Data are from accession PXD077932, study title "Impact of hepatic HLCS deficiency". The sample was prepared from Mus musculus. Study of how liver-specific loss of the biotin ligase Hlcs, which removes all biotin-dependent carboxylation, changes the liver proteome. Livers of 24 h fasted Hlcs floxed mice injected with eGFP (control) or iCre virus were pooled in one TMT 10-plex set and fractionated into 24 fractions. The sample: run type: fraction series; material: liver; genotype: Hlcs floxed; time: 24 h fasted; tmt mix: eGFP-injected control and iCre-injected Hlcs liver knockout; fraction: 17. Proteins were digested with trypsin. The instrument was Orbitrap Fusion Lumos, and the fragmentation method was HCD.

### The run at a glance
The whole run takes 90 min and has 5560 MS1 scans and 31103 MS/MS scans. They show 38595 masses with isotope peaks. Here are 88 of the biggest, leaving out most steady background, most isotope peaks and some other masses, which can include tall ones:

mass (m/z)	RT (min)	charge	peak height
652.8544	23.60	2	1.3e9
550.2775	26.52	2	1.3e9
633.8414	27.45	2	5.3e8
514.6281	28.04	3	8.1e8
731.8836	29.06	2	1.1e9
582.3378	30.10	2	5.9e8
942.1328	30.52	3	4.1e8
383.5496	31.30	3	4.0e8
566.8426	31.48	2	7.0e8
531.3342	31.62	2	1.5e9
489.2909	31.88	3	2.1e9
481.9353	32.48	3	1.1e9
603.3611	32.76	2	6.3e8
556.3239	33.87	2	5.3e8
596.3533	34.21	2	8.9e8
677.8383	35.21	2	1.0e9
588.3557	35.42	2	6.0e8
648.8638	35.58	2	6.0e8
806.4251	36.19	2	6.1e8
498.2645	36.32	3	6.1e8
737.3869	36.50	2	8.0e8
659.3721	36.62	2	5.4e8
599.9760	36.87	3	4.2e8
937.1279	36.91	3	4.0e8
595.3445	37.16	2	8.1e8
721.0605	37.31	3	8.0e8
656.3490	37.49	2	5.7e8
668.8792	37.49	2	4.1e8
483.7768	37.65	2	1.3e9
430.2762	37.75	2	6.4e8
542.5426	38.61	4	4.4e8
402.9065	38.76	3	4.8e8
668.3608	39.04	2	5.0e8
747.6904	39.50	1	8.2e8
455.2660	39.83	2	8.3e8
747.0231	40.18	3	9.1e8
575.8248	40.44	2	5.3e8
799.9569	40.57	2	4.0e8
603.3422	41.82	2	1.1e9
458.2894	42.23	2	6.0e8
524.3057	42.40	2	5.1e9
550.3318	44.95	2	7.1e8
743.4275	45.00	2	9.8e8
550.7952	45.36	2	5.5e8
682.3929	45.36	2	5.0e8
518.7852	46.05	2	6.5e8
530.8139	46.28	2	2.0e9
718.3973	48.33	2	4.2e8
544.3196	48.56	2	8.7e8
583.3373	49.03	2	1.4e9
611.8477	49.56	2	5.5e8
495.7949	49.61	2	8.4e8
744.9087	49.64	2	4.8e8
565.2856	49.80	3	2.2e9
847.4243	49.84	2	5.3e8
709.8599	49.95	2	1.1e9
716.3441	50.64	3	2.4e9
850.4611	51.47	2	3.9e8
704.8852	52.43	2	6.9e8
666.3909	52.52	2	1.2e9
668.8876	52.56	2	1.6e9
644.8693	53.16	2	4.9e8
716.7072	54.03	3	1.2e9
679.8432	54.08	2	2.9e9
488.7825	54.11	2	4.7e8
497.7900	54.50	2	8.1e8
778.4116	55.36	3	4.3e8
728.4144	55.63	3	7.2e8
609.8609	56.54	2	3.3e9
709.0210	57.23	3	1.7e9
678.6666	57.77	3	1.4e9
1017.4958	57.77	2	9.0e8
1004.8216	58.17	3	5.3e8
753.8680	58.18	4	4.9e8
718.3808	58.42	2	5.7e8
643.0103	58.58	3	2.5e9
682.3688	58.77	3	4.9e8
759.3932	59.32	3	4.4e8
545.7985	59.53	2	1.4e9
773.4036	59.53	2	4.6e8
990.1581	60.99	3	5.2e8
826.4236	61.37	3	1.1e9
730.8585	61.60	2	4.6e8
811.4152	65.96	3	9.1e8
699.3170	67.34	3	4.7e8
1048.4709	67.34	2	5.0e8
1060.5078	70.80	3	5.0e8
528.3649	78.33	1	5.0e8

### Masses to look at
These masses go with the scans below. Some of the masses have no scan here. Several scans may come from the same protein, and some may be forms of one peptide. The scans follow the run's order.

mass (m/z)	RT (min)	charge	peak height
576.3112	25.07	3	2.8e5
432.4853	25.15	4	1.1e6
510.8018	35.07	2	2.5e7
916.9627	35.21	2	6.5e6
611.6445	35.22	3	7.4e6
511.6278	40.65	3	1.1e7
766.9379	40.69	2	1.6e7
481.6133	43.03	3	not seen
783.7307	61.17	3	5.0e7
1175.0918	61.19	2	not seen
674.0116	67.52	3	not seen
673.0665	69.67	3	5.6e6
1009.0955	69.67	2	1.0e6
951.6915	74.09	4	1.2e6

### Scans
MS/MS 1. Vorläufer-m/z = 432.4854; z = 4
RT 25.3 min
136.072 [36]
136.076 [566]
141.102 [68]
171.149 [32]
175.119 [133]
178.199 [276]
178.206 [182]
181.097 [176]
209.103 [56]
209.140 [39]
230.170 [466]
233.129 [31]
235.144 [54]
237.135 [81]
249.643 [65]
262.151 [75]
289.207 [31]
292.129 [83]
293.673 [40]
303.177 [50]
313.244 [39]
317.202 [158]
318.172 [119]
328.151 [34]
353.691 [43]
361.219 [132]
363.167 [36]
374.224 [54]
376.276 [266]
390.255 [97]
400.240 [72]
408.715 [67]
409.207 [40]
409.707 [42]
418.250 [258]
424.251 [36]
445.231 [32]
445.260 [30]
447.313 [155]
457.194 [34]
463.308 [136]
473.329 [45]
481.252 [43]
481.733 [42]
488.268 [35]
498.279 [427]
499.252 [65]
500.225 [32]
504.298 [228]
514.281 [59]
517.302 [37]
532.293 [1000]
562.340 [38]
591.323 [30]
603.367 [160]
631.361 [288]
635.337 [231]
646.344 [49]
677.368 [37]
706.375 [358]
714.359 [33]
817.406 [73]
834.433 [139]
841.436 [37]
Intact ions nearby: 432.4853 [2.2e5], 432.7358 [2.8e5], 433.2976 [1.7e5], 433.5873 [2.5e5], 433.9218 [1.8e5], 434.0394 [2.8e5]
Candidate sequences:
* [+229.1629]-STNVVYQAHHVSR | confident, 99%
Source protein: Bifunctional 3'-phosphoadenosine 5'-phosphosulfate synthase 2 (Papss2, O88428)
Labelled peaks:
  175.119 y_1
  262.151 y_2
  361.219 y_3
  498.279 y_4
  249.643 y_4(2+)
  635.337 y_5
  318.172 y_5(2+)
  706.375 y_6
  353.691 y_6(2+)
  834.433 y_7
  499.252 y_8(2+)
  317.202 b_1
  418.250 b_2
  532.293 b_3
  631.361 b_4
  481.252 y_4-NH3
  817.406 y_7-NH3
  408.715 y_7-H2O(2+)
  409.207 y_7-NH3(2+)
  400.240 b_2-H2O
  514.281 b_3-H2O
  289.207 a_1
  390.255 a_2
  504.298 a_3
  603.367 a_4
  209.103 int. AH
  209.140 int. HV-CO
  237.135 int. HV
  292.129 int. YQ
  363.167 int. YQA
  445.231 int. AHHV
  500.225 int. YQAH
  136.076 immonium Y
  230.170 whole tag

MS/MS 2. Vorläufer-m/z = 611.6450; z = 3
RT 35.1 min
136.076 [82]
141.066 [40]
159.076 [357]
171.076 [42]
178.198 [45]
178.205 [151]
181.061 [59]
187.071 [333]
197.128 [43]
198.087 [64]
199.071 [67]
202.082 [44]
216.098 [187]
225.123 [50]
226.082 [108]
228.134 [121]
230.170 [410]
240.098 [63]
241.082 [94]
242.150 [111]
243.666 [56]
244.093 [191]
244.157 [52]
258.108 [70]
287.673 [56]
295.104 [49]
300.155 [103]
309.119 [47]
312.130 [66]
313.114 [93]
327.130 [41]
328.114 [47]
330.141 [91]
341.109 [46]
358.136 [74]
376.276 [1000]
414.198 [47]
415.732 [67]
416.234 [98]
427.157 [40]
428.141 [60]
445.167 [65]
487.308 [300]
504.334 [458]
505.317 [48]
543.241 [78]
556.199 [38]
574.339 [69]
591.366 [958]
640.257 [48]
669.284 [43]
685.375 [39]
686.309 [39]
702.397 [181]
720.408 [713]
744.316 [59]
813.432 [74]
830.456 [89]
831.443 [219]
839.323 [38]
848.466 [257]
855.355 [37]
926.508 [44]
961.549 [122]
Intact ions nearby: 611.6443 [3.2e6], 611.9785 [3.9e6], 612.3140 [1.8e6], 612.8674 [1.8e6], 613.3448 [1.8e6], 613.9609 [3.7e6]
Candidate sequences:
* DALNENSQLQESQK[+229.1629] | confident, 99%
Source protein: Melanoma inhibitory activity protein 2 (Mia2, Q91ZV0)
Labelled peaks:
  376.276 y_1
  504.334 y_2
  591.366 y_3
  720.408 y_4
  848.466 y_5
  961.549 y_6
  187.071 b_2
  300.155 b_3
  414.198 b_4
  543.241 b_5
  744.316 b_7
  487.308 y_2-NH3
  244.157 y_2-NH3(2+)
  574.339 y_3-NH3
  287.673 y_3-NH3(2+)
  702.397 y_4-H2O
  830.456 y_5-H2O
  831.443 y_5-NH3
  415.732 y_5-H2O(2+)
  640.257 b_6-NH3
  855.355 b_8-NH3
  159.076 a_2
  198.087 int. SQ-H2O
  202.082 int. NS
  216.098 int. SQ
  226.082 int. NE-H2O
  228.134 int. LN
  240.098 int. QE-H2O
  242.150 int. QL
  244.093 int. NE
  258.108 int. QE
  312.130 int. NSQ-H2O
  330.141 int. NSQ
  358.136 int. NEN
  445.167 int. NENS
  230.170 whole tag

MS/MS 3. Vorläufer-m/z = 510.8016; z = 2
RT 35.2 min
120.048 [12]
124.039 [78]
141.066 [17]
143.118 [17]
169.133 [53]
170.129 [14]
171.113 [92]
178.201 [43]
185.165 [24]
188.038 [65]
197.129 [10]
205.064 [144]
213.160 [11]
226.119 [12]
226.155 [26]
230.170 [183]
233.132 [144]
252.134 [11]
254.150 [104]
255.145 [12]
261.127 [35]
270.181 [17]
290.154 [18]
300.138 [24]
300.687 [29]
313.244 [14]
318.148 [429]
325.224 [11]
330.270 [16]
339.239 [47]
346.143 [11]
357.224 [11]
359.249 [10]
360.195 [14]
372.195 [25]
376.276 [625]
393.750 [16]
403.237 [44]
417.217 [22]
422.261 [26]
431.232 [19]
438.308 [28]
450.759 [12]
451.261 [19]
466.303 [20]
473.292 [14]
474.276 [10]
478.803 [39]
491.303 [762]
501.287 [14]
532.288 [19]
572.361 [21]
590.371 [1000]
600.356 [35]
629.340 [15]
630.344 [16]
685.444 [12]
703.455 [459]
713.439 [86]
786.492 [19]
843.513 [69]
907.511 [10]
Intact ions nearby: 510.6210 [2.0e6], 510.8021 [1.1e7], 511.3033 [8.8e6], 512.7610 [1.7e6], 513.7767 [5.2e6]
Candidate sequences:
* LGM[+15.9949]IVDK[+229.1629] | confident, 99%
Source protein: a variant or close relative of Calumenin (Calu, O35887)
Labelled peaks:
  376.276 y_1
  491.303 y_2
  590.371 y_3
  703.455 y_4
  907.511 y_6
  171.113 b_2
  318.148 b_3
  431.232 b_4
  359.249 y_1-NH3
  473.292 y_2-H2O
  474.276 y_2-NH3
  572.361 y_3-H2O
  685.444 y_4-H2O
  786.492 y_5-CH4SO
  843.513 y_6-CH4SO
  254.150 b_3-CH4SO
  300.138 b_3-H2O
  466.303 b_5-CH4SO
  143.118 a_2
  290.154 a_3
  403.237 a_4
  478.803 precursor-CH4SO(2+)
  185.165 int. IV-CO
  205.064 int. GM[+15.9949]
  213.160 int. IV
  233.132 int. M[+15.9949]I-CO
  261.127 int. M[+15.9949]I
  360.195 int. M[+15.9949]IV
  417.217 int. GM[+15.9949]IV
  230.170 whole tag

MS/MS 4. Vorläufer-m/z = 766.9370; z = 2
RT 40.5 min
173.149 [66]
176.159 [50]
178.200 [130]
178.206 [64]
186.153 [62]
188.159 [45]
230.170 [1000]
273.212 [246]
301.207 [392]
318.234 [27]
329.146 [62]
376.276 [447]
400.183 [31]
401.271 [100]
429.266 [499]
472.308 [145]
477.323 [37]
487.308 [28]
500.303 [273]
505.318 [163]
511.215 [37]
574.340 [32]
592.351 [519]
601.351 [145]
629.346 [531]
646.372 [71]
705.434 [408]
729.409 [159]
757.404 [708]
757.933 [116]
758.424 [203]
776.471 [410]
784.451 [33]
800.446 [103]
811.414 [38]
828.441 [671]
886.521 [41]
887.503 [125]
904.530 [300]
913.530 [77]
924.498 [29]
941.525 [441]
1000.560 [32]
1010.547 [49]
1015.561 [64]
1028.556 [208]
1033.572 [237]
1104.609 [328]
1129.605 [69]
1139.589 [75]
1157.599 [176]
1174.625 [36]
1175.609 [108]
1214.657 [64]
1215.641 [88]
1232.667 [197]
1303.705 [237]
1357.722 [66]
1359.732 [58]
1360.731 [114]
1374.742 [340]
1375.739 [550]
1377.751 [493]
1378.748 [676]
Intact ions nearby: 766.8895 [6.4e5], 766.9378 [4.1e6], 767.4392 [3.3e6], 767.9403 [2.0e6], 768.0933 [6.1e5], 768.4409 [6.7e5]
Candidate sequences:
* [+229.1629]-AQAEQALSEK[+229.1629] | confident, 99%
Source protein: Melanoma inhibitory activity protein 2 (Mia2, Q91ZV0)
Labelled peaks:
  376.276 y_1
  505.318 y_2
  592.351 y_3
  705.434 y_4
  776.471 y_5
  904.530 y_6
  1033.572 y_7
  1104.609 y_8
  1232.667 y_9
  301.207 b_1
  429.266 b_2
  500.303 b_3
  629.346 b_4
  757.404 b_5
  828.441 b_6
  941.525 b_7
  1028.556 b_8
  1157.599 b_9
  487.308 y_2-H2O
  574.340 y_3-H2O
  886.521 y_6-H2O
  887.503 y_6-NH3
  1015.561 y_7-H2O
  1214.657 y_9-H2O
  1215.641 y_9-NH3
  811.414 b_6-NH3
  924.498 b_7-NH3
  1010.547 b_8-H2O
  1139.589 b_9-H2O
  273.212 a_1
  401.271 a_2
  472.308 a_3
  601.351 a_4
  729.409 a_5
  800.446 a_6
  913.530 a_7
  1000.560 a_8
  1129.605 a_9
  757.933 precursor-H2O(2+)
  758.424 precursor-NH3(2+)
  329.146 int. QAE
  400.183 int. AEQA
  230.170 whole tag

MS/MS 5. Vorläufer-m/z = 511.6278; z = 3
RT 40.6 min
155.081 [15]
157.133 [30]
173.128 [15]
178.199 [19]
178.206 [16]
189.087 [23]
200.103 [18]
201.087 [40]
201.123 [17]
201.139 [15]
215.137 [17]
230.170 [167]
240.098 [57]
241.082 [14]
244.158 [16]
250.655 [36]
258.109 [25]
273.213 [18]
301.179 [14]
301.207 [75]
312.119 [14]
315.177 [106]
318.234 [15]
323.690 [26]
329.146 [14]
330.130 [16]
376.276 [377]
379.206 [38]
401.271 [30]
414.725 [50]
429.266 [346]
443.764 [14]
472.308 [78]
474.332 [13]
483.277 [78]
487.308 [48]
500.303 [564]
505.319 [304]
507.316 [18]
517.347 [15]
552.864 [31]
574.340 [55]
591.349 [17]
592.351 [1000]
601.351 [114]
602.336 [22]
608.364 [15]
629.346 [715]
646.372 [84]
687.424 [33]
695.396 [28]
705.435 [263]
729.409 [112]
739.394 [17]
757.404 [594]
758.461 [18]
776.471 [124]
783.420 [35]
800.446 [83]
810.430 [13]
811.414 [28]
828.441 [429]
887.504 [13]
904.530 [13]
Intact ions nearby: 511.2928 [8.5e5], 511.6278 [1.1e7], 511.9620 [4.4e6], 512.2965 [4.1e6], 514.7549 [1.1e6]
The same neutral mass as scan 4, at another charge and at about the same time. Recurring here: that scan's b_5, b_6, y_1, y_2, y_3, y_4, y_5 and y_6.
Candidate sequences:
* [+229.1629]-AQAEQALSEK[+229.1629] | confident, 99%
Source protein: Melanoma inhibitory activity protein 2 (Mia2, Q91ZV0)
Labelled peaks:
  376.276 y_1
  505.319 y_2
  592.351 y_3
  705.435 y_4
  776.471 y_5
  904.530 y_6
  301.207 b_1
  429.266 b_2
  500.303 b_3
  629.346 b_4
  757.404 b_5
  828.441 b_6
  487.308 y_2-H2O
  244.158 y_2-H2O(2+)
  574.340 y_3-H2O
  687.424 y_4-H2O
  758.461 y_5-H2O
  887.504 y_6-NH3
  443.764 y_6-H2O(2+)
  483.277 b_3-NH3
  739.394 b_5-H2O
  810.430 b_6-H2O
  811.414 b_6-NH3
  273.213 a_1
  401.271 a_2
  472.308 a_3
  601.351 a_4
  729.409 a_5
  800.446 a_6
  173.128 int. LS-CO
  200.103 int. QA
  201.087 int. AE
  201.123 int. LS
  240.098 int. EQ-H2O
  258.109 int. EQ
  329.146 int. QAE
  230.170 whole tag

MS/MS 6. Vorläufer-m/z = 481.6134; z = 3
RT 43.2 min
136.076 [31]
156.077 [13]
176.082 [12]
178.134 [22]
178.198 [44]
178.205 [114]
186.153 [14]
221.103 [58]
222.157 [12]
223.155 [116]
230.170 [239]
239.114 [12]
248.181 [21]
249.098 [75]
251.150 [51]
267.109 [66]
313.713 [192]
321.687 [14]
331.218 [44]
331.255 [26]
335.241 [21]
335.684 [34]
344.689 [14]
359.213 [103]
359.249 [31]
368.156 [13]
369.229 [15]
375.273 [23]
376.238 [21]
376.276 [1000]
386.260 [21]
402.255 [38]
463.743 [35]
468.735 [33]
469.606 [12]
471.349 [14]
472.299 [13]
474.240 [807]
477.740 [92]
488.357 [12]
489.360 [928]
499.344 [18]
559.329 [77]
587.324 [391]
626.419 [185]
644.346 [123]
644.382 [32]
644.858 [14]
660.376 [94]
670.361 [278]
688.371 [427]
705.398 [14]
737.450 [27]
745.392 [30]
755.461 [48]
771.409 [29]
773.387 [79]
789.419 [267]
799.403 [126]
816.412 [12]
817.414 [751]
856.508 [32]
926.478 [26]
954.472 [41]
Candidate sequences:
* [+229.1629]-EDLTEHIK[+229.1629] | confident, 99%
Source protein: Melanoma inhibitory activity protein 2 (Mia2, Q91ZV0)
Labelled peaks:
  376.276 y_1
  489.360 y_2
  626.419 y_3
  313.713 y_3(2+)
  755.461 y_4
  856.508 y_5
  359.213 b_1
  474.240 b_2
  587.324 b_3
  688.371 b_4
  817.414 b_5
  954.472 b_6
  477.740 b_6(2+)
  359.249 y_1-NH3
  471.349 y_2-H2O
  737.450 y_4-H2O
  369.229 y_4-H2O(2+)
  670.361 b_4-H2O
  799.403 b_5-H2O
  468.735 b_6-H2O(2+)
  331.218 a_1
  559.329 a_3
  660.376 a_4
  789.419 a_5
  926.478 a_6
  223.155 int. HI-CO
  239.114 int. EH-CO
  249.098 int. EH-H2O
  251.150 int. HI
  267.109 int. EH
  368.156 int. TEH
  230.170 whole tag

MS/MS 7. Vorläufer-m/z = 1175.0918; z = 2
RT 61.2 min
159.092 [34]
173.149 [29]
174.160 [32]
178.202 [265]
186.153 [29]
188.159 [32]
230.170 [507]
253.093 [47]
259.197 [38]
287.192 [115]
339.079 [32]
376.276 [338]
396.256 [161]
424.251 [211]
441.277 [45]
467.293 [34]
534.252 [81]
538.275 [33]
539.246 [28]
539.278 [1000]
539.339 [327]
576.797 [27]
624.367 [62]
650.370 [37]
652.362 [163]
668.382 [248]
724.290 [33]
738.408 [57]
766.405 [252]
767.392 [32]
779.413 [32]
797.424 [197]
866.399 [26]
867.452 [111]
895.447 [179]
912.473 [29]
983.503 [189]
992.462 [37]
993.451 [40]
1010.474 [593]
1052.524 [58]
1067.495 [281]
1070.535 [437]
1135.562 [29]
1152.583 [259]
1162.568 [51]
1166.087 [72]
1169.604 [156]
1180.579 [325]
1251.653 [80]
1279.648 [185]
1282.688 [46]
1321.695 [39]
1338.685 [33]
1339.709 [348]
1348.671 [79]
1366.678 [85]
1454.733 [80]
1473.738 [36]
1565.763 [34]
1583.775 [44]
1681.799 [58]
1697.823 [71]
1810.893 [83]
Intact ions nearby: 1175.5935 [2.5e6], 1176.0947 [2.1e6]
Candidate sequences:
* [+229.1629]-GHDLNEDGLVSWEEYK[+229.1629] | confident, 99%
Source protein: Calumenin (Calu, O35887)
Labelled peaks:
  376.276 y_1
  539.339 y_2
  668.382 y_3
  797.424 y_4
  983.503 y_5
  1070.535 y_6
  1169.604 y_7
  1282.688 y_8
  1339.709 y_9
  1454.733 y_10
  1583.775 y_11
  1697.823 y_12
  1810.893 y_13
  287.192 b_1
  424.251 b_2
  539.278 b_3
  652.362 b_4
  766.405 b_5
  895.447 b_6
  1010.474 b_7
  1067.495 b_8
  534.252 b_8(2+)
  1180.579 b_9
  1279.648 b_10
  1366.678 b_11
  1681.799 b_13
  650.370 y_3-H2O
  779.413 y_4-H2O
  1052.524 y_6-H2O
  1152.583 y_7-NH3
  1321.695 y_9-H2O
  1565.763 y_11-H2O
  992.462 b_7-H2O
  993.451 b_7-NH3
  1162.568 b_9-H2O
  1348.671 b_11-H2O
  259.197 a_1
  396.256 a_2
  624.367 a_4
  738.408 a_5
  867.452 a_6
  1251.653 a_10
  1338.685 a_11
  1166.087 precursor-H2O(2+)
  253.093 int. HD
  159.092 immonium W
  230.170 whole tag

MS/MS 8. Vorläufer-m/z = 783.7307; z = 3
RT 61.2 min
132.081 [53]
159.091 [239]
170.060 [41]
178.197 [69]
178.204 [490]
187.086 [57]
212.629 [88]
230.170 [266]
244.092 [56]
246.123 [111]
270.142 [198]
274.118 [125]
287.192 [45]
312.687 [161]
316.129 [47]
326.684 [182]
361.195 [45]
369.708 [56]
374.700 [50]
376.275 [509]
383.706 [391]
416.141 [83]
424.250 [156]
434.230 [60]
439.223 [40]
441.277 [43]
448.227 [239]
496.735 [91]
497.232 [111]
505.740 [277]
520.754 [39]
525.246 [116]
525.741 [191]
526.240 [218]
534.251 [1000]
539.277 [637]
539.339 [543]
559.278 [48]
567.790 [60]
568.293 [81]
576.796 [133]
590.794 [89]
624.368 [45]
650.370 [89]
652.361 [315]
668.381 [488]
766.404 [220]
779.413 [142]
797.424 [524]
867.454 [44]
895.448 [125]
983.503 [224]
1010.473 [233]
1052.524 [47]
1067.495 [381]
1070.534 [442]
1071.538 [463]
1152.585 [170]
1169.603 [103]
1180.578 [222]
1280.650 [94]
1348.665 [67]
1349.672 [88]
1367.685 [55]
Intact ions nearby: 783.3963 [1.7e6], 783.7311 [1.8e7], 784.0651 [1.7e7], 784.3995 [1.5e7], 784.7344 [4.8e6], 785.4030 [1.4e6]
Same neutral mass as scan 7, in a different charge state and at about the same time. Recurring here: that scan's b_9, y_1, y_2, y_3, y_4, y_5, y_6 and y_7.
Candidate sequences:
* [+229.1629]-GHDLNEDGLVSWEEYK[+229.1629] | confident, 99%
Source protein: Calumenin (Calu, O35887)
Labelled peaks:
  376.275 y_1
  539.339 y_2
  668.381 y_3
  797.424 y_4
  983.503 y_5
  1070.534 y_6
  1169.603 y_7
  287.192 b_1
  424.250 b_2
  212.629 b_2(2+)
  539.277 b_3
  270.142 b_3(2+)
  652.361 b_4
  326.684 b_4(2+)
  766.404 b_5
  383.706 b_5(2+)
  895.448 b_6
  448.227 b_6(2+)
  1010.473 b_7
  505.740 b_7(2+)
  1067.495 b_8
  534.251 b_8(2+)
  1180.578 b_9
  590.794 b_9(2+)
  650.370 y_3-H2O
  779.413 y_4-H2O
  1052.524 y_6-H2O
  1152.585 y_7-NH3
  576.796 y_7-NH3(2+)
  374.700 b_5-H2O(2+)
  439.223 b_6-H2O(2+)
  496.735 b_7-H2O(2+)
  497.232 b_7-NH3(2+)
  525.246 b_8-H2O(2+)
  525.741 b_8-NH3(2+)
  1348.665 b_11-H2O
  624.368 a_4
  867.454 a_6
  244.092 int. NE
  246.123 int. SW-CO
  274.118 int. SW
  316.129 int. WE
  416.141 int. NEDG
  159.091 immonium W
  230.170 whole tag
  526.240 b_8-NH3(2+) isotope
  1071.538 y_6 isotope
  1349.672 b_11-H2O isotope

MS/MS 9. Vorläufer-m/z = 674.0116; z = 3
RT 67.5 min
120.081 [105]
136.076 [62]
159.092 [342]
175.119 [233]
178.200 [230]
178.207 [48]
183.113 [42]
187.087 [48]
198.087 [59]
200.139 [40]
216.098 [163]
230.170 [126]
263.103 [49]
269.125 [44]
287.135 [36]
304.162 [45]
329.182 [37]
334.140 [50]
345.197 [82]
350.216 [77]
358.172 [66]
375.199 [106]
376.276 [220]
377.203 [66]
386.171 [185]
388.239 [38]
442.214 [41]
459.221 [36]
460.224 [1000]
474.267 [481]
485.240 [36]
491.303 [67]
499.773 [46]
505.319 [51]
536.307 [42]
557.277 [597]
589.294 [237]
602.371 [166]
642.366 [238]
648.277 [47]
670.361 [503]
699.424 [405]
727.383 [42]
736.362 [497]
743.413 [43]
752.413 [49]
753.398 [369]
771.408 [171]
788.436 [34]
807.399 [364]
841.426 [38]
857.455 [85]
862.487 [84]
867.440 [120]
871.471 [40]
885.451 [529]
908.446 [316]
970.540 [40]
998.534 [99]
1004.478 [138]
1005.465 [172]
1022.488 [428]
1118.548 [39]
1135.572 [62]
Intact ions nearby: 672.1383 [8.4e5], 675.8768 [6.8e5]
Candidate sequences:
* [+229.1629]-DDPLTNLNTAFDVAER | confident, 99%
Source protein: Alpha-actinin-1 (Actn1, Q7TPR4)
Labelled peaks:
  175.119 y_1
  304.162 y_2
  375.199 y_3
  474.267 y_4
  589.294 y_5
  736.362 y_6
  807.399 y_7
  908.446 y_8
  1022.488 y_9
  1135.572 y_10
  345.197 b_1
  460.224 b_2
  557.277 b_3
  670.361 b_4
  771.408 b_5
  885.451 b_6
  998.534 b_7
  287.135 y_2-NH3
  358.172 y_3-NH3
  1004.478 y_9-H2O
  1005.465 y_9-NH3
  1118.548 y_10-NH3
  442.214 b_2-H2O
  753.398 b_5-H2O
  867.440 b_6-H2O
  642.366 a_4
  743.413 a_5
  857.455 a_6
  970.540 a_7
  198.087 int. TN-H2O
  216.098 int. TN
  263.103 int. FD
  329.182 int. LTN
  334.140 int. AFD
  120.081 immonium F
  230.170 whole tag

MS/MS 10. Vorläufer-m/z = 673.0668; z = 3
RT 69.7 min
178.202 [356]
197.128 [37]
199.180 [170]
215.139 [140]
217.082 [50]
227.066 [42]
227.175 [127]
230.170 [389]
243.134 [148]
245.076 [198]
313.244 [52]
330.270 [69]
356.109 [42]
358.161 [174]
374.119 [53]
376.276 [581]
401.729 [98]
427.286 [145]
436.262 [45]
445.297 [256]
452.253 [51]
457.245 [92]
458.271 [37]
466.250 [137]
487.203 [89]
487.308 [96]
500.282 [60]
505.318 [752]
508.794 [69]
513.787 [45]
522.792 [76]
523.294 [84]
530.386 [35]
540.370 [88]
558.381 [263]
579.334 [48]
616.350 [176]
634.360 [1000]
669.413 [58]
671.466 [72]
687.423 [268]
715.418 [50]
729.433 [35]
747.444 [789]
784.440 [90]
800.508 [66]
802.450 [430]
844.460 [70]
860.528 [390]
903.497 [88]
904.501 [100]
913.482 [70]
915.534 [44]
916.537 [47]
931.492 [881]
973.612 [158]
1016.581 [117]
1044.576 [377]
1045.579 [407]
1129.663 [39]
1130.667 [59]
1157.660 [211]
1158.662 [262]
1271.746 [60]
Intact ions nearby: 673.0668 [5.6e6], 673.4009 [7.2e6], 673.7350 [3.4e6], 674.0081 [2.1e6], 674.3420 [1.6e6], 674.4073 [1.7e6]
Candidate sequences:
* SK[+229.1629]LEDEILLLEEK[+229.1629] | confident, 99%
Source protein: Melanoma inhibitory activity protein 2 (Mia2, Q91ZV0)
Labelled peaks:
  376.276 y_1
  505.318 y_2
  634.360 y_3
  747.444 y_4
  860.528 y_5
  973.612 y_6
  487.308 y_6(2+)
  445.297 b_2
  558.381 b_3
  687.423 b_4
  802.450 b_5
  401.729 b_5(2+)
  931.492 b_6
  466.250 b_6(2+)
  1044.576 b_7
  522.792 b_7(2+)
  1157.660 b_8
  579.334 b_8(2+)
  616.350 y_3-H2O
  729.433 y_4-H2O
  427.286 b_2-H2O
  540.370 b_3-H2O
  669.413 b_4-H2O
  784.440 b_5-H2O
  913.482 b_6-H2O
  457.245 b_6-H2O(2+)
  513.787 b_7-H2O(2+)
  530.386 a_3
  903.497 a_6
  1016.581 a_7
  1129.663 a_8
  199.180 int. IL-CO
  215.139 int. LE-CO
  217.082 int. ED-CO
  227.066 int. ED-H2O
  227.175 int. IL
  243.134 int. LE
  245.076 int. ED
  356.109 int. EDE-H2O
  358.161 int. LED
  374.119 int. EDE
  487.203 int. LEDE
  715.418 int. K[+229.1629]LED
  230.170 whole tag
  523.294 b_7(2+) isotope
  904.501 a_6 isotope
  1045.579 b_7 isotope
  1158.662 b_8 isotope

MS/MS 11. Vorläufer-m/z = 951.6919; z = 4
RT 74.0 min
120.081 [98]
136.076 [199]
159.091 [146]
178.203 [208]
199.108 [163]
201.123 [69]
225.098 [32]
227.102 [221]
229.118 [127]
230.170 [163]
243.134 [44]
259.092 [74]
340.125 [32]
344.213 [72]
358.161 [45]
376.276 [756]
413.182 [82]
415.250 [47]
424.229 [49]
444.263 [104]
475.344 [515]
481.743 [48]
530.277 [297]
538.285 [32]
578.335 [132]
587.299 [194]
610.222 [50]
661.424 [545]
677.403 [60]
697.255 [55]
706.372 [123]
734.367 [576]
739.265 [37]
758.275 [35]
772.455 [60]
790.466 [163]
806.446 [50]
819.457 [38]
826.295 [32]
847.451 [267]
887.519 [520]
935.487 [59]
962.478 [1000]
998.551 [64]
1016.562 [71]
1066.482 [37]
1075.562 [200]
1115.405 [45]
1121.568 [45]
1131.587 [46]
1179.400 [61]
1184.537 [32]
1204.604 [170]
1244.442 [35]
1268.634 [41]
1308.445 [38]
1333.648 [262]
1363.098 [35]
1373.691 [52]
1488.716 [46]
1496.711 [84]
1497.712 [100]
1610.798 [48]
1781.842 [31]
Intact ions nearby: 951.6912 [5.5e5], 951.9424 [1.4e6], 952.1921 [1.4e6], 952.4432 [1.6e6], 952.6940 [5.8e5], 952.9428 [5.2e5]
Candidate sequences:
* [+229.1629]-NADGFIDLEEYIGDM[+15.9949]YSHDGNADEPEWVK[+229.1629] | confident, 99%
Source protein: Calumenin (Calu, O35887)
Labelled peaks:
  376.276 y_1
  475.344 y_2
  661.424 y_3
  790.466 y_4
  887.519 y_5
  444.263 y_5(2+)
  1016.562 y_6
  1131.587 y_7
  1373.691 y_10
  1488.716 y_11
  344.213 b_1
  415.250 b_2
  530.277 b_3
  587.299 b_4
  734.367 b_5
  847.451 b_6
  962.478 b_7
  1075.562 b_8
  1204.604 b_9
  1333.648 b_10
  1496.711 b_11
  1781.842 b_14
  772.455 y_4-H2O
  998.551 y_6-H2O
  706.372 a_5
  819.457 a_6
  199.108 int. EP-CO
  201.123 int. ID-CO
  225.098 int. SH
  227.102 int. EP
  229.118 int. ID
  243.134 int. LE
  259.092 int. EE
  340.125 int. SHD
  358.161 int. DLE
  413.182 int. PEW
  120.081 immonium F
  136.076 immonium Y
  159.091 immonium W
  230.170 whole tag
  1497.712 b_11 isotope

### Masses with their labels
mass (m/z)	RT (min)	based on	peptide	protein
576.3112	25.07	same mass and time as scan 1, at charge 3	[+229.1629]-STNVVYQAHHVSR	Papss2
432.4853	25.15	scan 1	[+229.1629]-STNVVYQAHHVSR	Papss2
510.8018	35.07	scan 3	LGM[+15.9949]IVDK[+229.1629]	a variant or close relative of Calu
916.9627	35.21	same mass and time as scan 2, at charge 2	DALNENSQLQESQK[+229.1629]	Mia2
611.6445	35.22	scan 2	DALNENSQLQESQK[+229.1629]	Mia2
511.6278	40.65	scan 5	[+229.1629]-AQAEQALSEK[+229.1629]	Mia2
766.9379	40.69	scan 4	[+229.1629]-AQAEQALSEK[+229.1629]	Mia2
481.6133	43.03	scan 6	[+229.1629]-EDLTEHIK[+229.1629]	Mia2
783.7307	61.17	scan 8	[+229.1629]-GHDLNEDGLVSWEEYK[+229.1629]	Calu
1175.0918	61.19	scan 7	[+229.1629]-GHDLNEDGLVSWEEYK[+229.1629]	Calu
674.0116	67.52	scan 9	[+229.1629]-DDPLTNLNTAFDVAER	Actn1
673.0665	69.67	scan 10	SK[+229.1629]LEDEILLLEEK[+229.1629]	Mia2
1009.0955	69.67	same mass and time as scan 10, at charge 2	SK[+229.1629]LEDEILLLEEK[+229.1629]	Mia2
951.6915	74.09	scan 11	[+229.1629]-NADGFIDLEEYIGDM[+15.9949]YSHDGNADEPEWVK[+229.1629]	Calu

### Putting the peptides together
- Scans 2, 4, 5, 6 and 10: 4 peptides of Melanoma inhibitory activity protein 2 (Mia2, Q91ZV0). These scans cover residues 736-748, 807-820, 848-857 and 943-950 of its 1396 residues.
- Scans 3, 7, 8 and 11: 3 peptides of Calumenin (Calu, O35887) or of its close relatives.